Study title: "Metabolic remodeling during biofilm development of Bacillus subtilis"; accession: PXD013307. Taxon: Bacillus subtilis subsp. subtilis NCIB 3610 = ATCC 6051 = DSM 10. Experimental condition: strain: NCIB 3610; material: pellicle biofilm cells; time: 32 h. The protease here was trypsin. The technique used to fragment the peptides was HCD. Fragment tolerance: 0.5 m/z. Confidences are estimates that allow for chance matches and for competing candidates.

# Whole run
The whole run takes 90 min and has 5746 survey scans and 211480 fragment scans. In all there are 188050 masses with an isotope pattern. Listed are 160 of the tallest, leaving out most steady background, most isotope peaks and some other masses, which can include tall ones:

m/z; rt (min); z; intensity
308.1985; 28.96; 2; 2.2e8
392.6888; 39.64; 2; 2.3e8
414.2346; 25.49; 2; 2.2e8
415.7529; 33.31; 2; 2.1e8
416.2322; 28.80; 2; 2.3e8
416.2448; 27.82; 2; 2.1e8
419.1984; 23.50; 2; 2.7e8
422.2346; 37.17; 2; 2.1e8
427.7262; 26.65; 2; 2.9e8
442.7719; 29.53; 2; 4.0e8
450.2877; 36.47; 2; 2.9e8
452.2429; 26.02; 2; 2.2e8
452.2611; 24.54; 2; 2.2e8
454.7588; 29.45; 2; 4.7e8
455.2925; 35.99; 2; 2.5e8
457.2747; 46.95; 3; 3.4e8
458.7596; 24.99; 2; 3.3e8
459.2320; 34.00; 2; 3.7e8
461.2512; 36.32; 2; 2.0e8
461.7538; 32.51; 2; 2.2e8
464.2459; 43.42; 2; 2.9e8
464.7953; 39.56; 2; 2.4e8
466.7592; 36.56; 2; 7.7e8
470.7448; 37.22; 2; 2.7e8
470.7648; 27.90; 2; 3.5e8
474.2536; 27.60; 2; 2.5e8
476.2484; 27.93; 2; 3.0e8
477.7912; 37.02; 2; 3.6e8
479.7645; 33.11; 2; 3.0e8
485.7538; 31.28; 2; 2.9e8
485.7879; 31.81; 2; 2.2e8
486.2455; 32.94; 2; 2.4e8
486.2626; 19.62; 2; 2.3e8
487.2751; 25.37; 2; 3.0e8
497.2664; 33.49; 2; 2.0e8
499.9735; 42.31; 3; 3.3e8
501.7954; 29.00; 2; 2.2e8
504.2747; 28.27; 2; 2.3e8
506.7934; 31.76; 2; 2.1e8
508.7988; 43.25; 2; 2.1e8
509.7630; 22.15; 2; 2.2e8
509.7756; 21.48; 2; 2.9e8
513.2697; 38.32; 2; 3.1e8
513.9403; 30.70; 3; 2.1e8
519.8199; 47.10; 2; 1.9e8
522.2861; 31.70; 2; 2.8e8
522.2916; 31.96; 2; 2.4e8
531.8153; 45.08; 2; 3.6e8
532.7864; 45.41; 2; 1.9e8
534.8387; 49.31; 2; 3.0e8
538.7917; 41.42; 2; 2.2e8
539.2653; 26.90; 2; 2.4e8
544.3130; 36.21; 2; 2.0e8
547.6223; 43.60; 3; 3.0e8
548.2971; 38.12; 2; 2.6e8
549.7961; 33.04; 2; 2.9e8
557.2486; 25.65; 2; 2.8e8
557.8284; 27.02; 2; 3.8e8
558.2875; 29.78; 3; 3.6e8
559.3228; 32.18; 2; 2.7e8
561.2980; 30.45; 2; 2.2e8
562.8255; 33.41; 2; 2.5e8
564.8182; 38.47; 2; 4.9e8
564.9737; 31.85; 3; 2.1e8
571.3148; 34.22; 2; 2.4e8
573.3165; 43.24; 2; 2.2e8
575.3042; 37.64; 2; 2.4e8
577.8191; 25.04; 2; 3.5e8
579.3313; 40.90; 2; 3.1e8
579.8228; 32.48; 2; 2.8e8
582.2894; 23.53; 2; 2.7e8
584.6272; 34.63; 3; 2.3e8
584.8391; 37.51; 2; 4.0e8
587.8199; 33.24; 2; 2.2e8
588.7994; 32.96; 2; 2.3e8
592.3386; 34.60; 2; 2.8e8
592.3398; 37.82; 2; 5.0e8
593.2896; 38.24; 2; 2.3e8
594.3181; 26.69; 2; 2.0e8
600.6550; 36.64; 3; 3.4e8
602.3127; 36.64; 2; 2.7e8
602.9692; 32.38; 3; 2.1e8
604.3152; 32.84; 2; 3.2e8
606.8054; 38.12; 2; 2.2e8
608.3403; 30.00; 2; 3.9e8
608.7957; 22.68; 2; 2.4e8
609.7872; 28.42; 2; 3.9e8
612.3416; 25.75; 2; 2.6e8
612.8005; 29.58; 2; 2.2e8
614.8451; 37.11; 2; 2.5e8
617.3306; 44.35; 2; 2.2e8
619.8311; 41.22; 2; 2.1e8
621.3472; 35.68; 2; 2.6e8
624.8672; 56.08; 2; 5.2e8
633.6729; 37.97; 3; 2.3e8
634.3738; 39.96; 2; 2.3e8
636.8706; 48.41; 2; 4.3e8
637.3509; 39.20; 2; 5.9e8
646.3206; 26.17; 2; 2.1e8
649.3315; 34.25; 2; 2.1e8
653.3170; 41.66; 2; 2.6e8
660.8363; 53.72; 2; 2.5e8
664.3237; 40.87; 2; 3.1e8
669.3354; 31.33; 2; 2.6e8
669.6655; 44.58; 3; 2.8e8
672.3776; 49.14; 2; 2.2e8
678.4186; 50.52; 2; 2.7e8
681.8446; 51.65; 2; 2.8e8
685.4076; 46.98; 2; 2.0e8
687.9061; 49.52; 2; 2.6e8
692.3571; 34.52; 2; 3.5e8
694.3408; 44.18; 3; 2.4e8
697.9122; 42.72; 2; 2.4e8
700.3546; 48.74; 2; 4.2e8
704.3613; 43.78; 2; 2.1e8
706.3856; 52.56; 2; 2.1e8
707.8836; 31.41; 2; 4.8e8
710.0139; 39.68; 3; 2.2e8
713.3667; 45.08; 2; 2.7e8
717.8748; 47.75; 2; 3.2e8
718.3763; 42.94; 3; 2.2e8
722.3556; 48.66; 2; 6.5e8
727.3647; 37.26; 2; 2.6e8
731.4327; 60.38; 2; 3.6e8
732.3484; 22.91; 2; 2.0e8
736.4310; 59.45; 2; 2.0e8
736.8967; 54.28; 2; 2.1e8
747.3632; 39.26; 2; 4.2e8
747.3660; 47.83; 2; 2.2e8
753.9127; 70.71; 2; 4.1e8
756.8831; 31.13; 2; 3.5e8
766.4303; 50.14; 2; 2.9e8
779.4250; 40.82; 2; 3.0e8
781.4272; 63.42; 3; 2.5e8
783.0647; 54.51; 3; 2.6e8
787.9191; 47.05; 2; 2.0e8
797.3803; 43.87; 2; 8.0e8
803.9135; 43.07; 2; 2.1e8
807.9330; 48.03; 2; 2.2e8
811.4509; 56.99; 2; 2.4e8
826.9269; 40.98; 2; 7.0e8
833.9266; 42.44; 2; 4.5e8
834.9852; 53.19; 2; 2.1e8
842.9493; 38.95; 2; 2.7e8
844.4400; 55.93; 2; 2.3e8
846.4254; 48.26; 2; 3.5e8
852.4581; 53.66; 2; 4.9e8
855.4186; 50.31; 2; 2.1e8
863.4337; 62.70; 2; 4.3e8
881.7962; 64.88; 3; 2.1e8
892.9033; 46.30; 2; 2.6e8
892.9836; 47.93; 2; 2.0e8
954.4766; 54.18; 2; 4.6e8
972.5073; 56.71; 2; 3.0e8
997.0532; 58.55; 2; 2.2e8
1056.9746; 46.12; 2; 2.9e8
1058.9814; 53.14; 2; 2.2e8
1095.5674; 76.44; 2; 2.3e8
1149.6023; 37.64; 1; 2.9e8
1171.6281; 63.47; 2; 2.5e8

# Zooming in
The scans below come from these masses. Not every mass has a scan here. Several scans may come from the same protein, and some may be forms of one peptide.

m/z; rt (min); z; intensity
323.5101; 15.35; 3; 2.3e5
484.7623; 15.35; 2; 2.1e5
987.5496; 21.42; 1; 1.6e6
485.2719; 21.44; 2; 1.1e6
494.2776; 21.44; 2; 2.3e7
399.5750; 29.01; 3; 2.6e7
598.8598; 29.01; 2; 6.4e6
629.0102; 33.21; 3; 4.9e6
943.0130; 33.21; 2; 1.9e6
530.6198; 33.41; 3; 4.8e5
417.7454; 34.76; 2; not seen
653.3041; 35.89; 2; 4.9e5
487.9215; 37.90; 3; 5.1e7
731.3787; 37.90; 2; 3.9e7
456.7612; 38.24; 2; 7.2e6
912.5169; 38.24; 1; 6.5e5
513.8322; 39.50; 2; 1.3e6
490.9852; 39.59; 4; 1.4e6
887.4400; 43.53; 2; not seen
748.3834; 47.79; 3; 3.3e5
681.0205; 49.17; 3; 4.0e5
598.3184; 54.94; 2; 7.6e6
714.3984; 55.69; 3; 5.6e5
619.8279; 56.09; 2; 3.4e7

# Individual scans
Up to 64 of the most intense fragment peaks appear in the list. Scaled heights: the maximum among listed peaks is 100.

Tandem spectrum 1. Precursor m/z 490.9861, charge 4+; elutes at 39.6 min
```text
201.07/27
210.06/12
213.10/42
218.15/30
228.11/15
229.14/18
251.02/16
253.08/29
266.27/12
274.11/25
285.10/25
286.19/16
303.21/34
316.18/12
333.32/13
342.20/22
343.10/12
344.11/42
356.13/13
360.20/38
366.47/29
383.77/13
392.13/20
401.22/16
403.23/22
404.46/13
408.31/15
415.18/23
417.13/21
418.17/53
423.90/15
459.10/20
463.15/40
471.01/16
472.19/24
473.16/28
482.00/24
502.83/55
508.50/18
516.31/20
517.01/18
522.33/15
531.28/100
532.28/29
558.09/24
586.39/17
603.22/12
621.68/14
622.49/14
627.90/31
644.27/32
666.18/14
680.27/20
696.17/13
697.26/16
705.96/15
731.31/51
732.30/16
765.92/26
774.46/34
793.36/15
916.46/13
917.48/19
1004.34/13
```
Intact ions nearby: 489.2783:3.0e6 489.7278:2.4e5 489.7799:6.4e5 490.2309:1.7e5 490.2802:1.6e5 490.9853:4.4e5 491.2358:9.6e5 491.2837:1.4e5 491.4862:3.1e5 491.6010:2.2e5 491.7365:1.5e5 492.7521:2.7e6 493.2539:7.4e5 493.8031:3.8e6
Proposed sequence: none found

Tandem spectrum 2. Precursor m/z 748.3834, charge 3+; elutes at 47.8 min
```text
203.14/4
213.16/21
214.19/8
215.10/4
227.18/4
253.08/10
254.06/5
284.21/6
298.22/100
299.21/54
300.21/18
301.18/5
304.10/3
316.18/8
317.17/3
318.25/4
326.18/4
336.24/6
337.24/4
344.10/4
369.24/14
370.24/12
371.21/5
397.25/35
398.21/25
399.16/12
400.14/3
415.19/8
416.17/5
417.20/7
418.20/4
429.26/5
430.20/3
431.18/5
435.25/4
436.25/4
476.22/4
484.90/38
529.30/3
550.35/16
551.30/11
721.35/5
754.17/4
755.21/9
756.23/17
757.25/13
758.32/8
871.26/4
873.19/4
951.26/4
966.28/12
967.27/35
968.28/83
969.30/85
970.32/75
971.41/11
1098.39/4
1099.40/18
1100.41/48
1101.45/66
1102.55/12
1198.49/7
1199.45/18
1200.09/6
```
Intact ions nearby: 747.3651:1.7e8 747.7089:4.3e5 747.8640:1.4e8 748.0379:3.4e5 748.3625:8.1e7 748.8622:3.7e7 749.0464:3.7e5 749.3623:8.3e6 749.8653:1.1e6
Proposed sequence: unassigned

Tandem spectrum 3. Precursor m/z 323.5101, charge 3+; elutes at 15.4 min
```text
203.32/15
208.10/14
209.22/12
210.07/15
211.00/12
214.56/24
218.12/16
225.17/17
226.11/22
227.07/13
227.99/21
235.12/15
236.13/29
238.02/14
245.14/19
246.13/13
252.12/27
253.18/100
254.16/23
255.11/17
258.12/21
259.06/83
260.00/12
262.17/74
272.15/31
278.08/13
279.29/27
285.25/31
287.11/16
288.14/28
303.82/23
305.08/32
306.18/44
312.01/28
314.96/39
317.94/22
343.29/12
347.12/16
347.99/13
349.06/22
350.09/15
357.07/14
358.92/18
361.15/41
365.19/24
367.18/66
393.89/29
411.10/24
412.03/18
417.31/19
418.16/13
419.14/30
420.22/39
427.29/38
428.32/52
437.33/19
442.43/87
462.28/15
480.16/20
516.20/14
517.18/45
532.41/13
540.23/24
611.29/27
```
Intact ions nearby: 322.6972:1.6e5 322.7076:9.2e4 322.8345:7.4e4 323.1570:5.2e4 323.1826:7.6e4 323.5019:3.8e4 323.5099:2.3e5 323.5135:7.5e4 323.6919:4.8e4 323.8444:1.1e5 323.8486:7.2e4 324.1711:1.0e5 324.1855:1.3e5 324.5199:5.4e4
Proposed sequence: DHNIKVDK (confident)
Matched peaks: 225.17 -> a2, 245.14 -> y4 2+ or y2-NH3, 253.18 -> b2, 262.17 -> y2, 305.08 -> b5 2+, 358.92 -> y6 2+, 361.15 -> y3, 367.18 -> b3, 427.29 -> y7 2+, 480.16 -> b4

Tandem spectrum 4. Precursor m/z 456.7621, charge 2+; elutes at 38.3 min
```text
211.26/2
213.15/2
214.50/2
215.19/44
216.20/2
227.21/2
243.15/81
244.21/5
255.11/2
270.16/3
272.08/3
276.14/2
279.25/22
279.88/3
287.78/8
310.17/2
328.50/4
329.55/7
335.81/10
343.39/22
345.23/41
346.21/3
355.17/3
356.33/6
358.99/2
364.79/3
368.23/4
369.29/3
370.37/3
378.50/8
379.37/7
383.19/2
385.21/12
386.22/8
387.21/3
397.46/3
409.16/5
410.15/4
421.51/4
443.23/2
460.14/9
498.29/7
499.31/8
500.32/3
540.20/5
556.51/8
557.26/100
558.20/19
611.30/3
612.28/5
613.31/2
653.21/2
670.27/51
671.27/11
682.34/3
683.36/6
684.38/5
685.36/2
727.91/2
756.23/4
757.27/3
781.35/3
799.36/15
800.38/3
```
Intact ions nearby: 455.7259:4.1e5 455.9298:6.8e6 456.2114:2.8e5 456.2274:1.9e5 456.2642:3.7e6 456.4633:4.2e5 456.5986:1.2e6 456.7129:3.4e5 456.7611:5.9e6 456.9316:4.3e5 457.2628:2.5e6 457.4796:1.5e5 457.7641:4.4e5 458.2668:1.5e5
Proposed sequence: LELPDGIR (confident)
Matched peaks: 215.19 -> a2, 243.15 -> b2, 279.25 -> y5 2+, 335.81 -> y6 2+, 345.23 -> y3, 460.14 -> y4, 557.26 -> y5, 558.20 -> y5 M+1, 670.27 -> y6, 671.27 -> y6 M+1, 781.35 -> y7-H2O, 799.36 -> y7, 800.38 -> y7 M+1

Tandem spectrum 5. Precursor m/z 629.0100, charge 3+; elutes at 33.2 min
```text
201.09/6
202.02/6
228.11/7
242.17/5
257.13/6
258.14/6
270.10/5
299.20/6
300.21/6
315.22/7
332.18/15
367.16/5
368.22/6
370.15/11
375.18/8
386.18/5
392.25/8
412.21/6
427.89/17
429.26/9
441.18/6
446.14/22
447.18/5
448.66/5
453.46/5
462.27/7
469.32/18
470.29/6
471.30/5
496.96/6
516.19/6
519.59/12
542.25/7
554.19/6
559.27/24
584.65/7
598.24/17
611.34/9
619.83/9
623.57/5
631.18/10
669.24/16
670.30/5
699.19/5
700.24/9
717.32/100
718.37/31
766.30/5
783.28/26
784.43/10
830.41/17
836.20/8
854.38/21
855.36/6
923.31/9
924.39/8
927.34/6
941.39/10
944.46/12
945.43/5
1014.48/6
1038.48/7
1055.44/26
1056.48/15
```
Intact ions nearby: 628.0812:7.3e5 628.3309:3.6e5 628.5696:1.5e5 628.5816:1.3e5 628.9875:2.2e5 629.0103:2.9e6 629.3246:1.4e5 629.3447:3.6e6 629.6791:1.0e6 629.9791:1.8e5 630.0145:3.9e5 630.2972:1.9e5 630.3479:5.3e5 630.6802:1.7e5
Proposed sequence: KGLAVEANASNISALNGQK (confident)
Matched peaks: 257.13 -> y2-H2O, 299.20 -> b3, 332.18 -> y3, 370.15 -> b4, 392.25 -> b8 2+, 427.89 -> b9 2+, 446.14 -> y4, 447.18 -> y4 M+1, 469.32 -> b5, 470.29 -> b5 M+1, 516.19 -> y10 2+, 542.25 -> y5-NH3, 559.27 -> y5, 584.65 -> b12 2+, 598.24 -> b6, 619.83 -> b13-NH3 2+ or b13-H2O 2+, 669.24 -> b7, 670.30 -> b7 M+1, 717.32 -> y7, 718.37 -> y7 M+1, 766.30 -> b8-NH3, 783.28 -> b8, 784.43 -> b8 M+1, 830.41 -> y8, 854.38 -> b9, 855.36 -> b9 M+1, 941.39 -> b10, 944.46 -> y9, 945.43 -> y9 M+1, 1014.48 -> y10-NH3, 1055.44 -> b11, 1056.48 -> b11 M+1

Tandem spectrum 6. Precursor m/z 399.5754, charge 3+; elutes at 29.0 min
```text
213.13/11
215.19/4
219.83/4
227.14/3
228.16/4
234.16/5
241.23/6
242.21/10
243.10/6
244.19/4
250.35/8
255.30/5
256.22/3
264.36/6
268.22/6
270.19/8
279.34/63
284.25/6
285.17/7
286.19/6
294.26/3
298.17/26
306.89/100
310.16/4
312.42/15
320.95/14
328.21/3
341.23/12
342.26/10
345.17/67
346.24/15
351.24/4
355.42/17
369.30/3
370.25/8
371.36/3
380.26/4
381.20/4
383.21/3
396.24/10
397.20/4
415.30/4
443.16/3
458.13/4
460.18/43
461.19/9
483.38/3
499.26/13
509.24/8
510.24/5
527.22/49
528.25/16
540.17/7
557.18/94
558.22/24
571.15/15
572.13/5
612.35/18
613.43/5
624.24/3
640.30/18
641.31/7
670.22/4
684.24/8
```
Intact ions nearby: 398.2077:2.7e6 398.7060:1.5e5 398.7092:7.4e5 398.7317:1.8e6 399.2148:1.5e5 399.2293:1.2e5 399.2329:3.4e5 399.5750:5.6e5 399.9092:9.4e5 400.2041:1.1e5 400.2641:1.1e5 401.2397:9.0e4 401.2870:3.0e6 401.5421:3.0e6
Relative to scan 4, this peptide measures about 284.19 Da heavier. Shared peaks include that scan's y3, y4, y5, y5 2+ and y6. Moved by the same mass: that scan's b2 to 527.22 (b4 here).
Proposed sequence: RKLELPDGIR (confident)
Matched peaks: 279.34 -> y5 2+, 285.17 -> b2, 320.95 -> b5 2+, 345.17 -> y3, 370.25 -> a3, 443.16 -> y4-NH3, 460.18 -> y4, 461.19 -> y4 M+1, 499.26 -> a4, 509.24 -> b4-H2O, 527.22 -> b4, 528.25 -> b4 M+1, 557.18 -> y5, 558.22 -> y5 M+1, 640.30 -> b5, 641.31 -> b5 M+1, 670.22 -> y6

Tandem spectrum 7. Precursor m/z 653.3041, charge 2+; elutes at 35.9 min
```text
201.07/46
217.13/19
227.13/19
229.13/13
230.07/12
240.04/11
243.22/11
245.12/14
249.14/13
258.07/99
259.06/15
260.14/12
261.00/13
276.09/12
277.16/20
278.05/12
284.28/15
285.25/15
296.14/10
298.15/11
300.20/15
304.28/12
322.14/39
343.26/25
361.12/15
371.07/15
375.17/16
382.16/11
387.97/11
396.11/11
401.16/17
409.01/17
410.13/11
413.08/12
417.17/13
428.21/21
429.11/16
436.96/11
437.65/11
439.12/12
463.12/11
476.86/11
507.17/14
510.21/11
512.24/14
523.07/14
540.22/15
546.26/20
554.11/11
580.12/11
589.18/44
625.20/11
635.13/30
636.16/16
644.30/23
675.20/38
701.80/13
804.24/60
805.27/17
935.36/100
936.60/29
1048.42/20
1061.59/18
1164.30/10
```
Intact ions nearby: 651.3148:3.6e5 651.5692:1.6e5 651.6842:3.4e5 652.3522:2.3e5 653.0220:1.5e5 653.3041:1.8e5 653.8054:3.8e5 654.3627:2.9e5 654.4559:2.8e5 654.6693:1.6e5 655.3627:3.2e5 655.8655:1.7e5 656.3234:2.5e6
Proposed sequence: AADIMEEELER (confident)
Matched peaks: 240.04 -> b3-H2O, 258.07 -> b3, 371.07 -> b4, 417.17 -> y3, 546.26 -> y4, 644.30 -> precursor-H2O 2+, 675.20 -> y5, 804.24 -> y6, 805.27 -> y6 M+1, 935.36 -> y7, 1048.42 -> y8

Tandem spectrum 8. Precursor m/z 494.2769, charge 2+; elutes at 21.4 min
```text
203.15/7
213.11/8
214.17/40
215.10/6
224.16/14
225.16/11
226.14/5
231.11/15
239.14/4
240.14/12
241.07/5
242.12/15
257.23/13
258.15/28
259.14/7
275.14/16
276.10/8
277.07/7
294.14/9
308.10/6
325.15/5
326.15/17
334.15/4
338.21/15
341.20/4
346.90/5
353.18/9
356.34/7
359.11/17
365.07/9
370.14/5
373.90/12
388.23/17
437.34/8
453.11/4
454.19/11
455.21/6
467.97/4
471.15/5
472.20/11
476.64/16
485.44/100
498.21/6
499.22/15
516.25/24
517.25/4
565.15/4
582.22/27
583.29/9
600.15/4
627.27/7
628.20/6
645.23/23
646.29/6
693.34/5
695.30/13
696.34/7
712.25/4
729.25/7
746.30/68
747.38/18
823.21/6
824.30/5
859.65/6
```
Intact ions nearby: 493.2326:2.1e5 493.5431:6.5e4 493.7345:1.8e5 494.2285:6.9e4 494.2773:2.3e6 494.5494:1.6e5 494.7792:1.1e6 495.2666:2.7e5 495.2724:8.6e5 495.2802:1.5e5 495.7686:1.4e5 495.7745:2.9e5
Proposed sequence: QITEQLQK (confident)
Matched peaks: 214.17 -> a2, 224.16 -> b2-H2O, 242.12 -> b2, 258.15 -> y2-NH3, 275.14 -> y2, 325.15 -> b3-H2O, 326.15 -> b3-NH3, 370.14 -> y3-H2O, 373.90 -> y6 2+, 388.23 -> y3, 454.19 -> b4-H2O, 472.20 -> b4, 485.44 -> precursor-H2O 2+, 499.22 -> y4-NH3, 516.25 -> y4, 517.25 -> y4 M+1, 582.22 -> b5-H2O, 583.29 -> b5-H2O M+1, 627.27 -> y5-H2O, 645.23 -> y5, 646.29 -> y5 M+1, 695.30 -> b6-H2O, 729.25 -> y6-NH3, 746.30 -> y6, 747.38 -> y6 M+1

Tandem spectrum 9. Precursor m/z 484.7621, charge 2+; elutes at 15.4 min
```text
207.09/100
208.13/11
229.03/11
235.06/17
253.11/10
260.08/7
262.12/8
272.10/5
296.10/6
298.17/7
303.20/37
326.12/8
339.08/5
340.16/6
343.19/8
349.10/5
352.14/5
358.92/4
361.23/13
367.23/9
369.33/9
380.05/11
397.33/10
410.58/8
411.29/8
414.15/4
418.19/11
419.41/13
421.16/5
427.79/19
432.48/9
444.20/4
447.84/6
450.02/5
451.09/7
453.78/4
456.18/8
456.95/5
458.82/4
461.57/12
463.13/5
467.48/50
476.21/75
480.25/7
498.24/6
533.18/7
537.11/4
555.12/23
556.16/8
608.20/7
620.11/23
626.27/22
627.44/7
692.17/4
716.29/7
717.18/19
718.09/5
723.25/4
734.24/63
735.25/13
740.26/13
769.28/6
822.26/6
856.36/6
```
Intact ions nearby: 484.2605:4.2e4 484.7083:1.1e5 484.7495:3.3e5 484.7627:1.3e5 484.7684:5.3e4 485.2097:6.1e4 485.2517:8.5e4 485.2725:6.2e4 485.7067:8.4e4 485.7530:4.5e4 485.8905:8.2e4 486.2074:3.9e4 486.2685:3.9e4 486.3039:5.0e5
Same neutral mass as scan 3, in a different charge state and at about the same time. Shared peaks include scan 3's b2, b3, b4, y2 and y3.
Proposed sequence: DHNIKVDK (probable)
Matched peaks: 235.06 -> b2-H2O, 253.11 -> b2, 262.12 -> y2, 339.08 -> a3, 343.19 -> y3-H2O, 349.10 -> b3-H2O, 361.23 -> y3, 367.23 -> b3, 463.13 -> b4-NH3, 476.21 -> precursor-H2O 2+, 480.25 -> b4, 608.20 -> b5

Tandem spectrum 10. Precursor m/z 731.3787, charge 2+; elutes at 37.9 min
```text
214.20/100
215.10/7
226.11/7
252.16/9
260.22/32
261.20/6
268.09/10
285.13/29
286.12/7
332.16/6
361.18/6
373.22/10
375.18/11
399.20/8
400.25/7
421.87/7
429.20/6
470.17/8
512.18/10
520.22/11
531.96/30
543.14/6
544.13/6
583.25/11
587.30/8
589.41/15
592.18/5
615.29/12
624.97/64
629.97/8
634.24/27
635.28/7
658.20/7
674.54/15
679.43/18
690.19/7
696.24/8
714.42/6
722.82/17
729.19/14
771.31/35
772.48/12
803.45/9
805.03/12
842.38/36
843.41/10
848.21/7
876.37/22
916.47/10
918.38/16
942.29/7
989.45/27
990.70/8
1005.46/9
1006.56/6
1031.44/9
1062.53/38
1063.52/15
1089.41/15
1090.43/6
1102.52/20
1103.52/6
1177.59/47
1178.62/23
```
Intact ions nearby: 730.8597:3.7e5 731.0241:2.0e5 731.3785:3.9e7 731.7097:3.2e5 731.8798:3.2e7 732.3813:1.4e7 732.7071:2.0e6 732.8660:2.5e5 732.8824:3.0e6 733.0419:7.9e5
Proposed sequence: NVADGYAHNFLIK (confident)
Matched peaks: 214.20 -> b2, 260.22 -> y2, 268.09 -> b3-NH3, 285.13 -> b3, 373.22 -> y3, 421.87 -> y7 2+, 429.20 -> a5, 520.22 -> y4, 531.96 -> y9 2+, 589.41 -> y10 2+, 592.18 -> a6, 624.97 -> y11 2+, 634.24 -> y5, 635.28 -> y5 M+1, 674.54 -> y12 2+, 771.31 -> y6, 772.48 -> y6 M+1, 842.38 -> y7, 843.41 -> y7 M+1, 942.29 -> b9, 1005.46 -> y8, 1006.56 -> y8 M+1, 1062.53 -> y9, 1063.52 -> y9 M+1, 1089.41 -> b10, 1090.43 -> b10 M+1, 1177.59 -> y10, 1178.62 -> y10 M+1

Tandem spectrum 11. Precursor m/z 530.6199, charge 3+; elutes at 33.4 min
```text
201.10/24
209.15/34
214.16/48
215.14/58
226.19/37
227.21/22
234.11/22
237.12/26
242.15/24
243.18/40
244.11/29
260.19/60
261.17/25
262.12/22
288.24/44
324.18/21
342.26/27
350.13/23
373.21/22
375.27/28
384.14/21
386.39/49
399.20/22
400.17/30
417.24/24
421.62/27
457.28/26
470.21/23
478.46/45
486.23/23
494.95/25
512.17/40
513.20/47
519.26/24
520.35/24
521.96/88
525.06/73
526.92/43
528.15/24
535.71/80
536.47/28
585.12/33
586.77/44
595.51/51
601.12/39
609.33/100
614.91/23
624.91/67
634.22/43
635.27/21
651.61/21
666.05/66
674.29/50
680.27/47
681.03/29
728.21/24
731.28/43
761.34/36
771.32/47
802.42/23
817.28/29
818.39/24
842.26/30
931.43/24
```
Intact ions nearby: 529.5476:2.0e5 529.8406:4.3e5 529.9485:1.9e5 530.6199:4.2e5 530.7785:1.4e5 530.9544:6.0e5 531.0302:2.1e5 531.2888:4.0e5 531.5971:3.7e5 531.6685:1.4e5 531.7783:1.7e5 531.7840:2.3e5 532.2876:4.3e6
Compared with scan 10, this peptide measures about 128.10 Da heavier. Shared peaks include that scan's y3, y4, y5, y6, y7, y7 2+, y11 2+ and y12 2+. Moved by the same mass: that scan's b2 to 342.26 (b3 here).
Proposed sequence: KNVADGYAHNFLIK (confident)
Matched peaks: 215.14 -> a2, 242.15 -> y2-H2O, 243.18 -> b2, 260.19 -> y2, 324.18 -> b3-H2O, 342.26 -> b3, 373.21 -> y3, 421.62 -> y7 2+, 520.35 -> y4, 535.71 -> b10 2+, 585.12 -> b6, 609.33 -> b11 2+, 624.91 -> y11 2+, 634.22 -> y5, 635.27 -> y5 M+1, 666.05 -> b12 2+, 674.29 -> y12 2+, 731.28 -> y13 2+, 771.32 -> y6, 842.26 -> y7

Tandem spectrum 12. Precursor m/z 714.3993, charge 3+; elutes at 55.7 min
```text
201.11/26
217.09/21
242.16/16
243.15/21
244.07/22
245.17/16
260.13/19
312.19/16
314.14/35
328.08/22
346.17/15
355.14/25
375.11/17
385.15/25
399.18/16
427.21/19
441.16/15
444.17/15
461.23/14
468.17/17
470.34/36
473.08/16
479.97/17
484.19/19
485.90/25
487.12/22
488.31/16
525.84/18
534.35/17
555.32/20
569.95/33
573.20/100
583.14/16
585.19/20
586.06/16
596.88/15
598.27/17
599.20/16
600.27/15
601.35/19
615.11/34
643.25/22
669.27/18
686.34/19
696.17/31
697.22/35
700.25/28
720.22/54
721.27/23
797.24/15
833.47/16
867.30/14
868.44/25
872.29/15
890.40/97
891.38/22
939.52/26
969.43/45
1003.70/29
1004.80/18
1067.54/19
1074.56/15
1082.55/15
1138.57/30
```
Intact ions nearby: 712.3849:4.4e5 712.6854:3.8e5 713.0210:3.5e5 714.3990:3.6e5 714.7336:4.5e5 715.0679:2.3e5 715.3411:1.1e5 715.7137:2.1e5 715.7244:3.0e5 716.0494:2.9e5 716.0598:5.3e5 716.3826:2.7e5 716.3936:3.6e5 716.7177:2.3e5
Proposed sequence: TVLFHQAAAQALGLFPTDLK (confident)
Matched peaks: 201.11 -> b2, 242.16 -> y2-H2O, 243.15 -> y2-NH3, 260.13 -> y2, 314.14 -> b3, 375.11 -> y3, 399.18 -> b7 2+, 461.23 -> b4, 470.34 -> b9 2+, 534.35 -> b10 2+, 555.32 -> y5-H2O, 569.95 -> b11 2+, 573.20 -> y5, 598.27 -> b5, 720.22 -> y6, 721.27 -> y6 M+1, 833.47 -> y7, 868.44 -> b8, 890.40 -> y8, 891.38 -> y8 M+1, 939.52 -> b9, 1003.70 -> y9, 1004.80 -> y9 M+1, 1067.54 -> b10, 1074.56 -> y10, 1138.57 -> b11

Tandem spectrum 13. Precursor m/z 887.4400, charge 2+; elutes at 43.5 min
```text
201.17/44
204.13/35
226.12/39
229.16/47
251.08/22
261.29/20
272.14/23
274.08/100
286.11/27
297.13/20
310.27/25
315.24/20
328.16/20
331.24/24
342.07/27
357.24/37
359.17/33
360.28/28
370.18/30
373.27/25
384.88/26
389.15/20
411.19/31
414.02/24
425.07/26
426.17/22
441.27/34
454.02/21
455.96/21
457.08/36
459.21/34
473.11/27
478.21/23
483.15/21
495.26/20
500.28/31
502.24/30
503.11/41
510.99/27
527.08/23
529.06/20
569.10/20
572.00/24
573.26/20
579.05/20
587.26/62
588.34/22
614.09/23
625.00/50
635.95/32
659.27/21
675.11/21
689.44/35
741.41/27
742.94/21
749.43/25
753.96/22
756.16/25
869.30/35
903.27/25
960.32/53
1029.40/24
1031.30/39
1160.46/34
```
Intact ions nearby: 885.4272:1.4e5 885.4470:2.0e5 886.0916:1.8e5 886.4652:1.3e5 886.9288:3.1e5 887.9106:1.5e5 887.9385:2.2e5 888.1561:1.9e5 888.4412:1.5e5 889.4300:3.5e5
Proposed sequence: SADILNEAGPMTAGELGK (confident)
Matched peaks: 204.13 -> y2, 274.08 -> b3, 500.28 -> b5, 503.11 -> y5, 614.09 -> b6, 675.11 -> y7, 903.27 -> y9, 960.32 -> y10, 1031.30 -> y11, 1160.46 -> y12

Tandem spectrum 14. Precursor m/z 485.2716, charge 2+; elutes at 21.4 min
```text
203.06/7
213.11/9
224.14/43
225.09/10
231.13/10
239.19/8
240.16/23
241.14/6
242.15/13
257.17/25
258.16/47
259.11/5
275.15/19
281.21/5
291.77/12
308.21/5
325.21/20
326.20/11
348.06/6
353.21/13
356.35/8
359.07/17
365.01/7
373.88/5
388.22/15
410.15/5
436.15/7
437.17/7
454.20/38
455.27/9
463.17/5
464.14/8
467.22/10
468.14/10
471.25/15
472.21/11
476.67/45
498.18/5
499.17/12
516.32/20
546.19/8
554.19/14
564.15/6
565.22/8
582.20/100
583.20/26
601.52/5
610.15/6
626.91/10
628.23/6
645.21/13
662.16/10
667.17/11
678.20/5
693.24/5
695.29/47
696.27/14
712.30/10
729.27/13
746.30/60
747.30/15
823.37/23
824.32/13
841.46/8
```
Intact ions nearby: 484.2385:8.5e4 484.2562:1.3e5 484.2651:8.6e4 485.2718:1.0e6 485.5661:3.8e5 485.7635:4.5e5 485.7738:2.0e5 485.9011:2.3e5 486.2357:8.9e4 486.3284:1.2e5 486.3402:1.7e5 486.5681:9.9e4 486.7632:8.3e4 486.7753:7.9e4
Relative to scan 8, this peptide measures about 18.01 Da lighter. The peaks in common include that scan's b2, y2, y3, y4 and y5. Moved by the same mass: scan 8's b4 to 454.20.
Proposed sequence: QIT(-h2o)EQLQK (likely)
Matched peaks: 224.14 -> b2-H2O, 242.15 -> b2, 257.17 -> y2-H2O, 258.16 -> y2-NH3, 275.15 -> y2, 308.21 -> b3-NH3, 325.21 -> b3, 388.22 -> y3, 436.15 -> b4-H2O, 437.17 -> b4-NH3, 454.20 -> b4, 455.27 -> b4 M+1, 476.67 -> precursor-H2O 2+, 516.32 -> y4, 564.15 -> b5-H2O, 565.22 -> b5-NH3, 582.20 -> b5, 583.20 -> b5 M+1, 628.23 -> y5-NH3, 645.21 -> y5, 695.29 -> b6, 696.27 -> b6 M+1, 823.37 -> b7, 824.32 -> b7 M+1, 841.46 -> y7

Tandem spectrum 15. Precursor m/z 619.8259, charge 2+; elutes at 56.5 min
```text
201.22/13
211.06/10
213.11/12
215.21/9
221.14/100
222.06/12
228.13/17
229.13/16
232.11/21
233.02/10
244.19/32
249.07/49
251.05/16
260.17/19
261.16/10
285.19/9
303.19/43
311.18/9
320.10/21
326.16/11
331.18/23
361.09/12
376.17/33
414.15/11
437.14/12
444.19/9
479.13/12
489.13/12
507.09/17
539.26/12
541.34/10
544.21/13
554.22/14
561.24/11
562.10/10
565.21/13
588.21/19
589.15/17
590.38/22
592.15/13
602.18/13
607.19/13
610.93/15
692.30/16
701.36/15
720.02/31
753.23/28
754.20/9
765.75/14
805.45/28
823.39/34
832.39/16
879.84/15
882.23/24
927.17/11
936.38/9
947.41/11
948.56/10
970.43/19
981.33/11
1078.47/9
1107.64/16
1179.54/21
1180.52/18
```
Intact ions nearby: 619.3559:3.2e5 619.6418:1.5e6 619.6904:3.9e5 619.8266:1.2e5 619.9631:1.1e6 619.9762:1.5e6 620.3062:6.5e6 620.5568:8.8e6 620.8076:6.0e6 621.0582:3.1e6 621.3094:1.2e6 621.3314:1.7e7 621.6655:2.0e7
Proposed sequence: unassigned

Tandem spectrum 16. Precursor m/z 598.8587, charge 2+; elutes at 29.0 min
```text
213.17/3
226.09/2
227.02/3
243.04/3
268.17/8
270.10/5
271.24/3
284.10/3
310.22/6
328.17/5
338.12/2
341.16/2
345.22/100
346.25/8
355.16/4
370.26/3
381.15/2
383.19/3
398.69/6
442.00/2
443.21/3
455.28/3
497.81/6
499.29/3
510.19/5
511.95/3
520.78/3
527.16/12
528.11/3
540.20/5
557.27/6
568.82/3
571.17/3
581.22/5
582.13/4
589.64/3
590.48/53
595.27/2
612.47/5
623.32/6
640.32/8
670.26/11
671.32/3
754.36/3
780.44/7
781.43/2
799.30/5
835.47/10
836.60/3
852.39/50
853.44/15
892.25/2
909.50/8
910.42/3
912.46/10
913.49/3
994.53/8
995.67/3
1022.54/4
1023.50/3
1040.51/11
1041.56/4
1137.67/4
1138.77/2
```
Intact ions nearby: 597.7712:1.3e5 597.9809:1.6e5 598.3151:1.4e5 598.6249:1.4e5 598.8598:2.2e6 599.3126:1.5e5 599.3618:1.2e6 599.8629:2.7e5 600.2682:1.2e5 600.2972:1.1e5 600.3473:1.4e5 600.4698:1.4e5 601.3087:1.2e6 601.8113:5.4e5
Same neutral mass as scan 6, at another charge and at about the same time. Recurring here: scan 6's b4, b5, y3, y5 and y6.
Proposed sequence: RKLELPDGIR (confident)
Matched peaks: 268.17 -> b2-NH3, 328.17 -> y3-NH3, 345.22 -> y3, 370.26 -> a3, 381.15 -> b3-NH3, 443.21 -> y4-NH3, 499.29 -> a4, 510.19 -> b4-NH3, 527.16 -> b4, 528.11 -> b4 M+1, 540.20 -> y5-NH3, 557.27 -> y5, 623.32 -> b5-NH3, 640.32 -> b5, 670.26 -> y6, 671.32 -> y6 M+1, 799.30 -> y7, 835.47 -> b7-NH3, 836.60 -> b7-NH3 M+1, 852.39 -> b7, 853.44 -> b7 M+1, 909.50 -> b8, 910.42 -> b8 M+1, 912.46 -> y8, 913.49 -> y8 M+1, 994.53 -> a9, 1040.51 -> y9, 1041.56 -> y9 M+1

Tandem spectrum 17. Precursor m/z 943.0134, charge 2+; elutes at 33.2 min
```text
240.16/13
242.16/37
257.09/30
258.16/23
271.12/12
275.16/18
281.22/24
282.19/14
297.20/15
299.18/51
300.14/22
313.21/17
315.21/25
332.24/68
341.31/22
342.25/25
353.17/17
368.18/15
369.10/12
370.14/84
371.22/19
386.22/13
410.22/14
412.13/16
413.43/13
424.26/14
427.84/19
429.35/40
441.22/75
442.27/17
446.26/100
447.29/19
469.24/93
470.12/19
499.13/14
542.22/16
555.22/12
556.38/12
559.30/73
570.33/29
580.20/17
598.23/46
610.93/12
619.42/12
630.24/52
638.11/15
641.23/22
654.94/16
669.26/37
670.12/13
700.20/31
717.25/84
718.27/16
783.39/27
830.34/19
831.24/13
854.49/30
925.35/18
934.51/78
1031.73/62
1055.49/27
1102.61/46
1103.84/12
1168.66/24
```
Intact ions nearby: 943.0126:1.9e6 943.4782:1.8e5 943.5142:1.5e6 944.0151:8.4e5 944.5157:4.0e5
Same neutral mass as scan 5, in a different charge state and at about the same time. Shared peaks include scan 5's b8, b9, b11, y3, y4, y5, y7 and y8.
Proposed sequence: KGLAVEANASNISALNGQK (confident)
Matched peaks: 257.09 -> y2-H2O, 271.12 -> a3, 275.16 -> y2, 281.22 -> b3-H2O, 299.18 -> b3, 315.21 -> y3-NH3, 332.24 -> y3, 342.25 -> a4, 353.17 -> b4-NH3, 370.14 -> b4, 371.22 -> b4 M+1, 446.26 -> y4, 447.29 -> y4 M+1, 469.24 -> b5, 470.12 -> b5 M+1, 542.22 -> y5-NH3, 559.30 -> y5, 570.33 -> a6, 580.20 -> b6-H2O, 598.23 -> b6, 630.24 -> y6, 641.23 -> a7, 669.26 -> b7, 670.12 -> b7 M+1, 717.25 -> y7, 718.27 -> y7 M+1, 783.39 -> b8, 830.34 -> y8, 831.24 -> y8 M+1, 854.49 -> b9, 1031.73 -> y10, 1055.49 -> b11, 1102.61 -> y11, 1168.66 -> b12

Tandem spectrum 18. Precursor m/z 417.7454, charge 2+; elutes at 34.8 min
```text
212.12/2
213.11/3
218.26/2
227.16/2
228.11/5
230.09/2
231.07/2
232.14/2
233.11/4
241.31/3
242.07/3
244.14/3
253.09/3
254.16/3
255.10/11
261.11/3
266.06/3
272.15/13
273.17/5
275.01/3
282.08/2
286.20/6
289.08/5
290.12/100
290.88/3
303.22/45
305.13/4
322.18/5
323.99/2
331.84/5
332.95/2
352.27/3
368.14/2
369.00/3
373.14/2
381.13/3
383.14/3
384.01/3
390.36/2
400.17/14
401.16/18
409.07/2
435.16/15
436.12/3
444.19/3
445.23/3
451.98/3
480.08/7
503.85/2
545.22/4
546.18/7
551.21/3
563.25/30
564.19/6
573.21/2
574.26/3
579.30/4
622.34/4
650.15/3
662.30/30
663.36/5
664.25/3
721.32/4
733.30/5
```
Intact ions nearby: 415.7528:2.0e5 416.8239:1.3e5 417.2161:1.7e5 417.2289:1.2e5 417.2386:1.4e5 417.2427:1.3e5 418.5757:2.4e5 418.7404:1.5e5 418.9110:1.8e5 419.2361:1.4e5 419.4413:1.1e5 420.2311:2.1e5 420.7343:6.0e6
Proposed sequence: TAVQLFR (confident)
Matched peaks: 244.14 -> a3, 255.10 -> b3-NH3, 272.15 -> b3, 305.13 -> y2-NH3, 322.18 -> y2, 383.14 -> b4-NH3, 400.17 -> b4, 435.16 -> y3, 436.12 -> y3 M+1, 546.18 -> y4-NH3, 563.25 -> y4, 564.19 -> y4 M+1, 662.30 -> y5, 663.36 -> y5 M+1, 733.30 -> y6

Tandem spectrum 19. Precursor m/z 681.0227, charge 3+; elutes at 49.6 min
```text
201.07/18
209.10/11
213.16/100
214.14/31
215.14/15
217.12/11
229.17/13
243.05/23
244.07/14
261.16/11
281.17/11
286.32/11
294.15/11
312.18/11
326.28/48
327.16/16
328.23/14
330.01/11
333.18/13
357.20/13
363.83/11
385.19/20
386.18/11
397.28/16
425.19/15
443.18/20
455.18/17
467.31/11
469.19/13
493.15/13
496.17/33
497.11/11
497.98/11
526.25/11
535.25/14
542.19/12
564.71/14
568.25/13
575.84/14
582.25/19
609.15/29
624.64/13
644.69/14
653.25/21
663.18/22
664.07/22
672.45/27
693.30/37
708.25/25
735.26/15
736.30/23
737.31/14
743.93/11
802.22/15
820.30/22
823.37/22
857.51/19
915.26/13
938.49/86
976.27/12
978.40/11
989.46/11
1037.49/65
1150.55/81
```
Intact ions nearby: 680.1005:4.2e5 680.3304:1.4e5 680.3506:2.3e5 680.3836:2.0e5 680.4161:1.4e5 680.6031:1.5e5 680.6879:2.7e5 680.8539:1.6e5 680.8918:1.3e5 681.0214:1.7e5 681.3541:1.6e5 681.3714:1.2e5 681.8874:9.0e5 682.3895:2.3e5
Proposed sequence: not identified

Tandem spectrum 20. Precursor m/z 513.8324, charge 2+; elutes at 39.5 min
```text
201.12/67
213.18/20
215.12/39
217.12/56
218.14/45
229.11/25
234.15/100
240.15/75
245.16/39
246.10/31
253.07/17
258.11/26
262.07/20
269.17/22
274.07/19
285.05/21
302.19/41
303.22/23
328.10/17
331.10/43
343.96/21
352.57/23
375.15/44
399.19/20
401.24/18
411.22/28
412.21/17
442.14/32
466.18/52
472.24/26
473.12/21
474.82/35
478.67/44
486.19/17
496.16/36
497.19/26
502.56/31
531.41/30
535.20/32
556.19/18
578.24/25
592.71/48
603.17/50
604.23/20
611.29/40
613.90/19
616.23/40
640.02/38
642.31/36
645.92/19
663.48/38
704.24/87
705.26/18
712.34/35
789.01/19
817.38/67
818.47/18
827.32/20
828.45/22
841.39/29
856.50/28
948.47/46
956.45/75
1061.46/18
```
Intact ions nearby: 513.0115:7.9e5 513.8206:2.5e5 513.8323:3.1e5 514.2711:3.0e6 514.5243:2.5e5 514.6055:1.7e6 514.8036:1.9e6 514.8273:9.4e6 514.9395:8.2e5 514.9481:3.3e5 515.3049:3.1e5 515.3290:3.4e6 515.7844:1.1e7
Proposed sequence: VVIVPLTASK (probable)
Matched peaks: 234.15 -> y2, 411.22 -> b4, 616.23 -> y6, 828.45 -> y8

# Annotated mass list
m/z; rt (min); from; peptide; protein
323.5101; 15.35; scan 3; DHNIKVDK; rplI
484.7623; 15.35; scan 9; DHNIKVDK; rplI
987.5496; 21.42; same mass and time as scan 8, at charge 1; QITEQLQK; rplI
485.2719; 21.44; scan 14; QIT(-h2o)EQLQK (uncertain); rplI, if the peptide is right
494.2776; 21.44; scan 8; QITEQLQK; rplI
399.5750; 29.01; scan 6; RKLELPDGIR; rplI
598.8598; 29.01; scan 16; RKLELPDGIR; rplI
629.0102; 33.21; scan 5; KGLAVEANASNISALNGQK; rplI
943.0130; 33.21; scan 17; KGLAVEANASNISALNGQK; rplI
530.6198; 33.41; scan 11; KNVADGYAHNFLIK; rplI
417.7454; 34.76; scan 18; TAVQLFR; ycgE
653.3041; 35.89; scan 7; AADIMEEELER; ycgE
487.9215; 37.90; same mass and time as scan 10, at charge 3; NVADGYAHNFLIK; rplI
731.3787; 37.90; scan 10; NVADGYAHNFLIK; rplI
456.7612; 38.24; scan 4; LELPDGIR; rplI
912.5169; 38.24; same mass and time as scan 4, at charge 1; LELPDGIR; rplI
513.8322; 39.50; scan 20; VVIVPLTASK; ycgE
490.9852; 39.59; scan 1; unlabelled; -
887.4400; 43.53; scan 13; SADILNEAGPMTAGELGK; ycgE
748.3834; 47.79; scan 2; unlabelled; -
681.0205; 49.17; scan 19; unlabelled; -
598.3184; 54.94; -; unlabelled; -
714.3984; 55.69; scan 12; TVLFHQAAAQALGLFPTDLK; ycgE
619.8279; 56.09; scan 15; unlabelled; -

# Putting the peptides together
- Scans 3, 4, 5, 6, 8, 9, 10, 11, 16 and 17: 7 peptides of Large ribosomal subunit protein bL9 (rplI, P37437). These scans cover residues 19-51 and 97-122 of its 149 residues. Scan 14 may belong here too.
- Scans 7, 12, 13, 18 and 20: 5 peptides of Uncharacterized HTH-type transcriptional regulator YcgE (ycgE, O31472). These scans cover residues 13-19, 25-62, 96-105 and 141-151 of its 154 residues.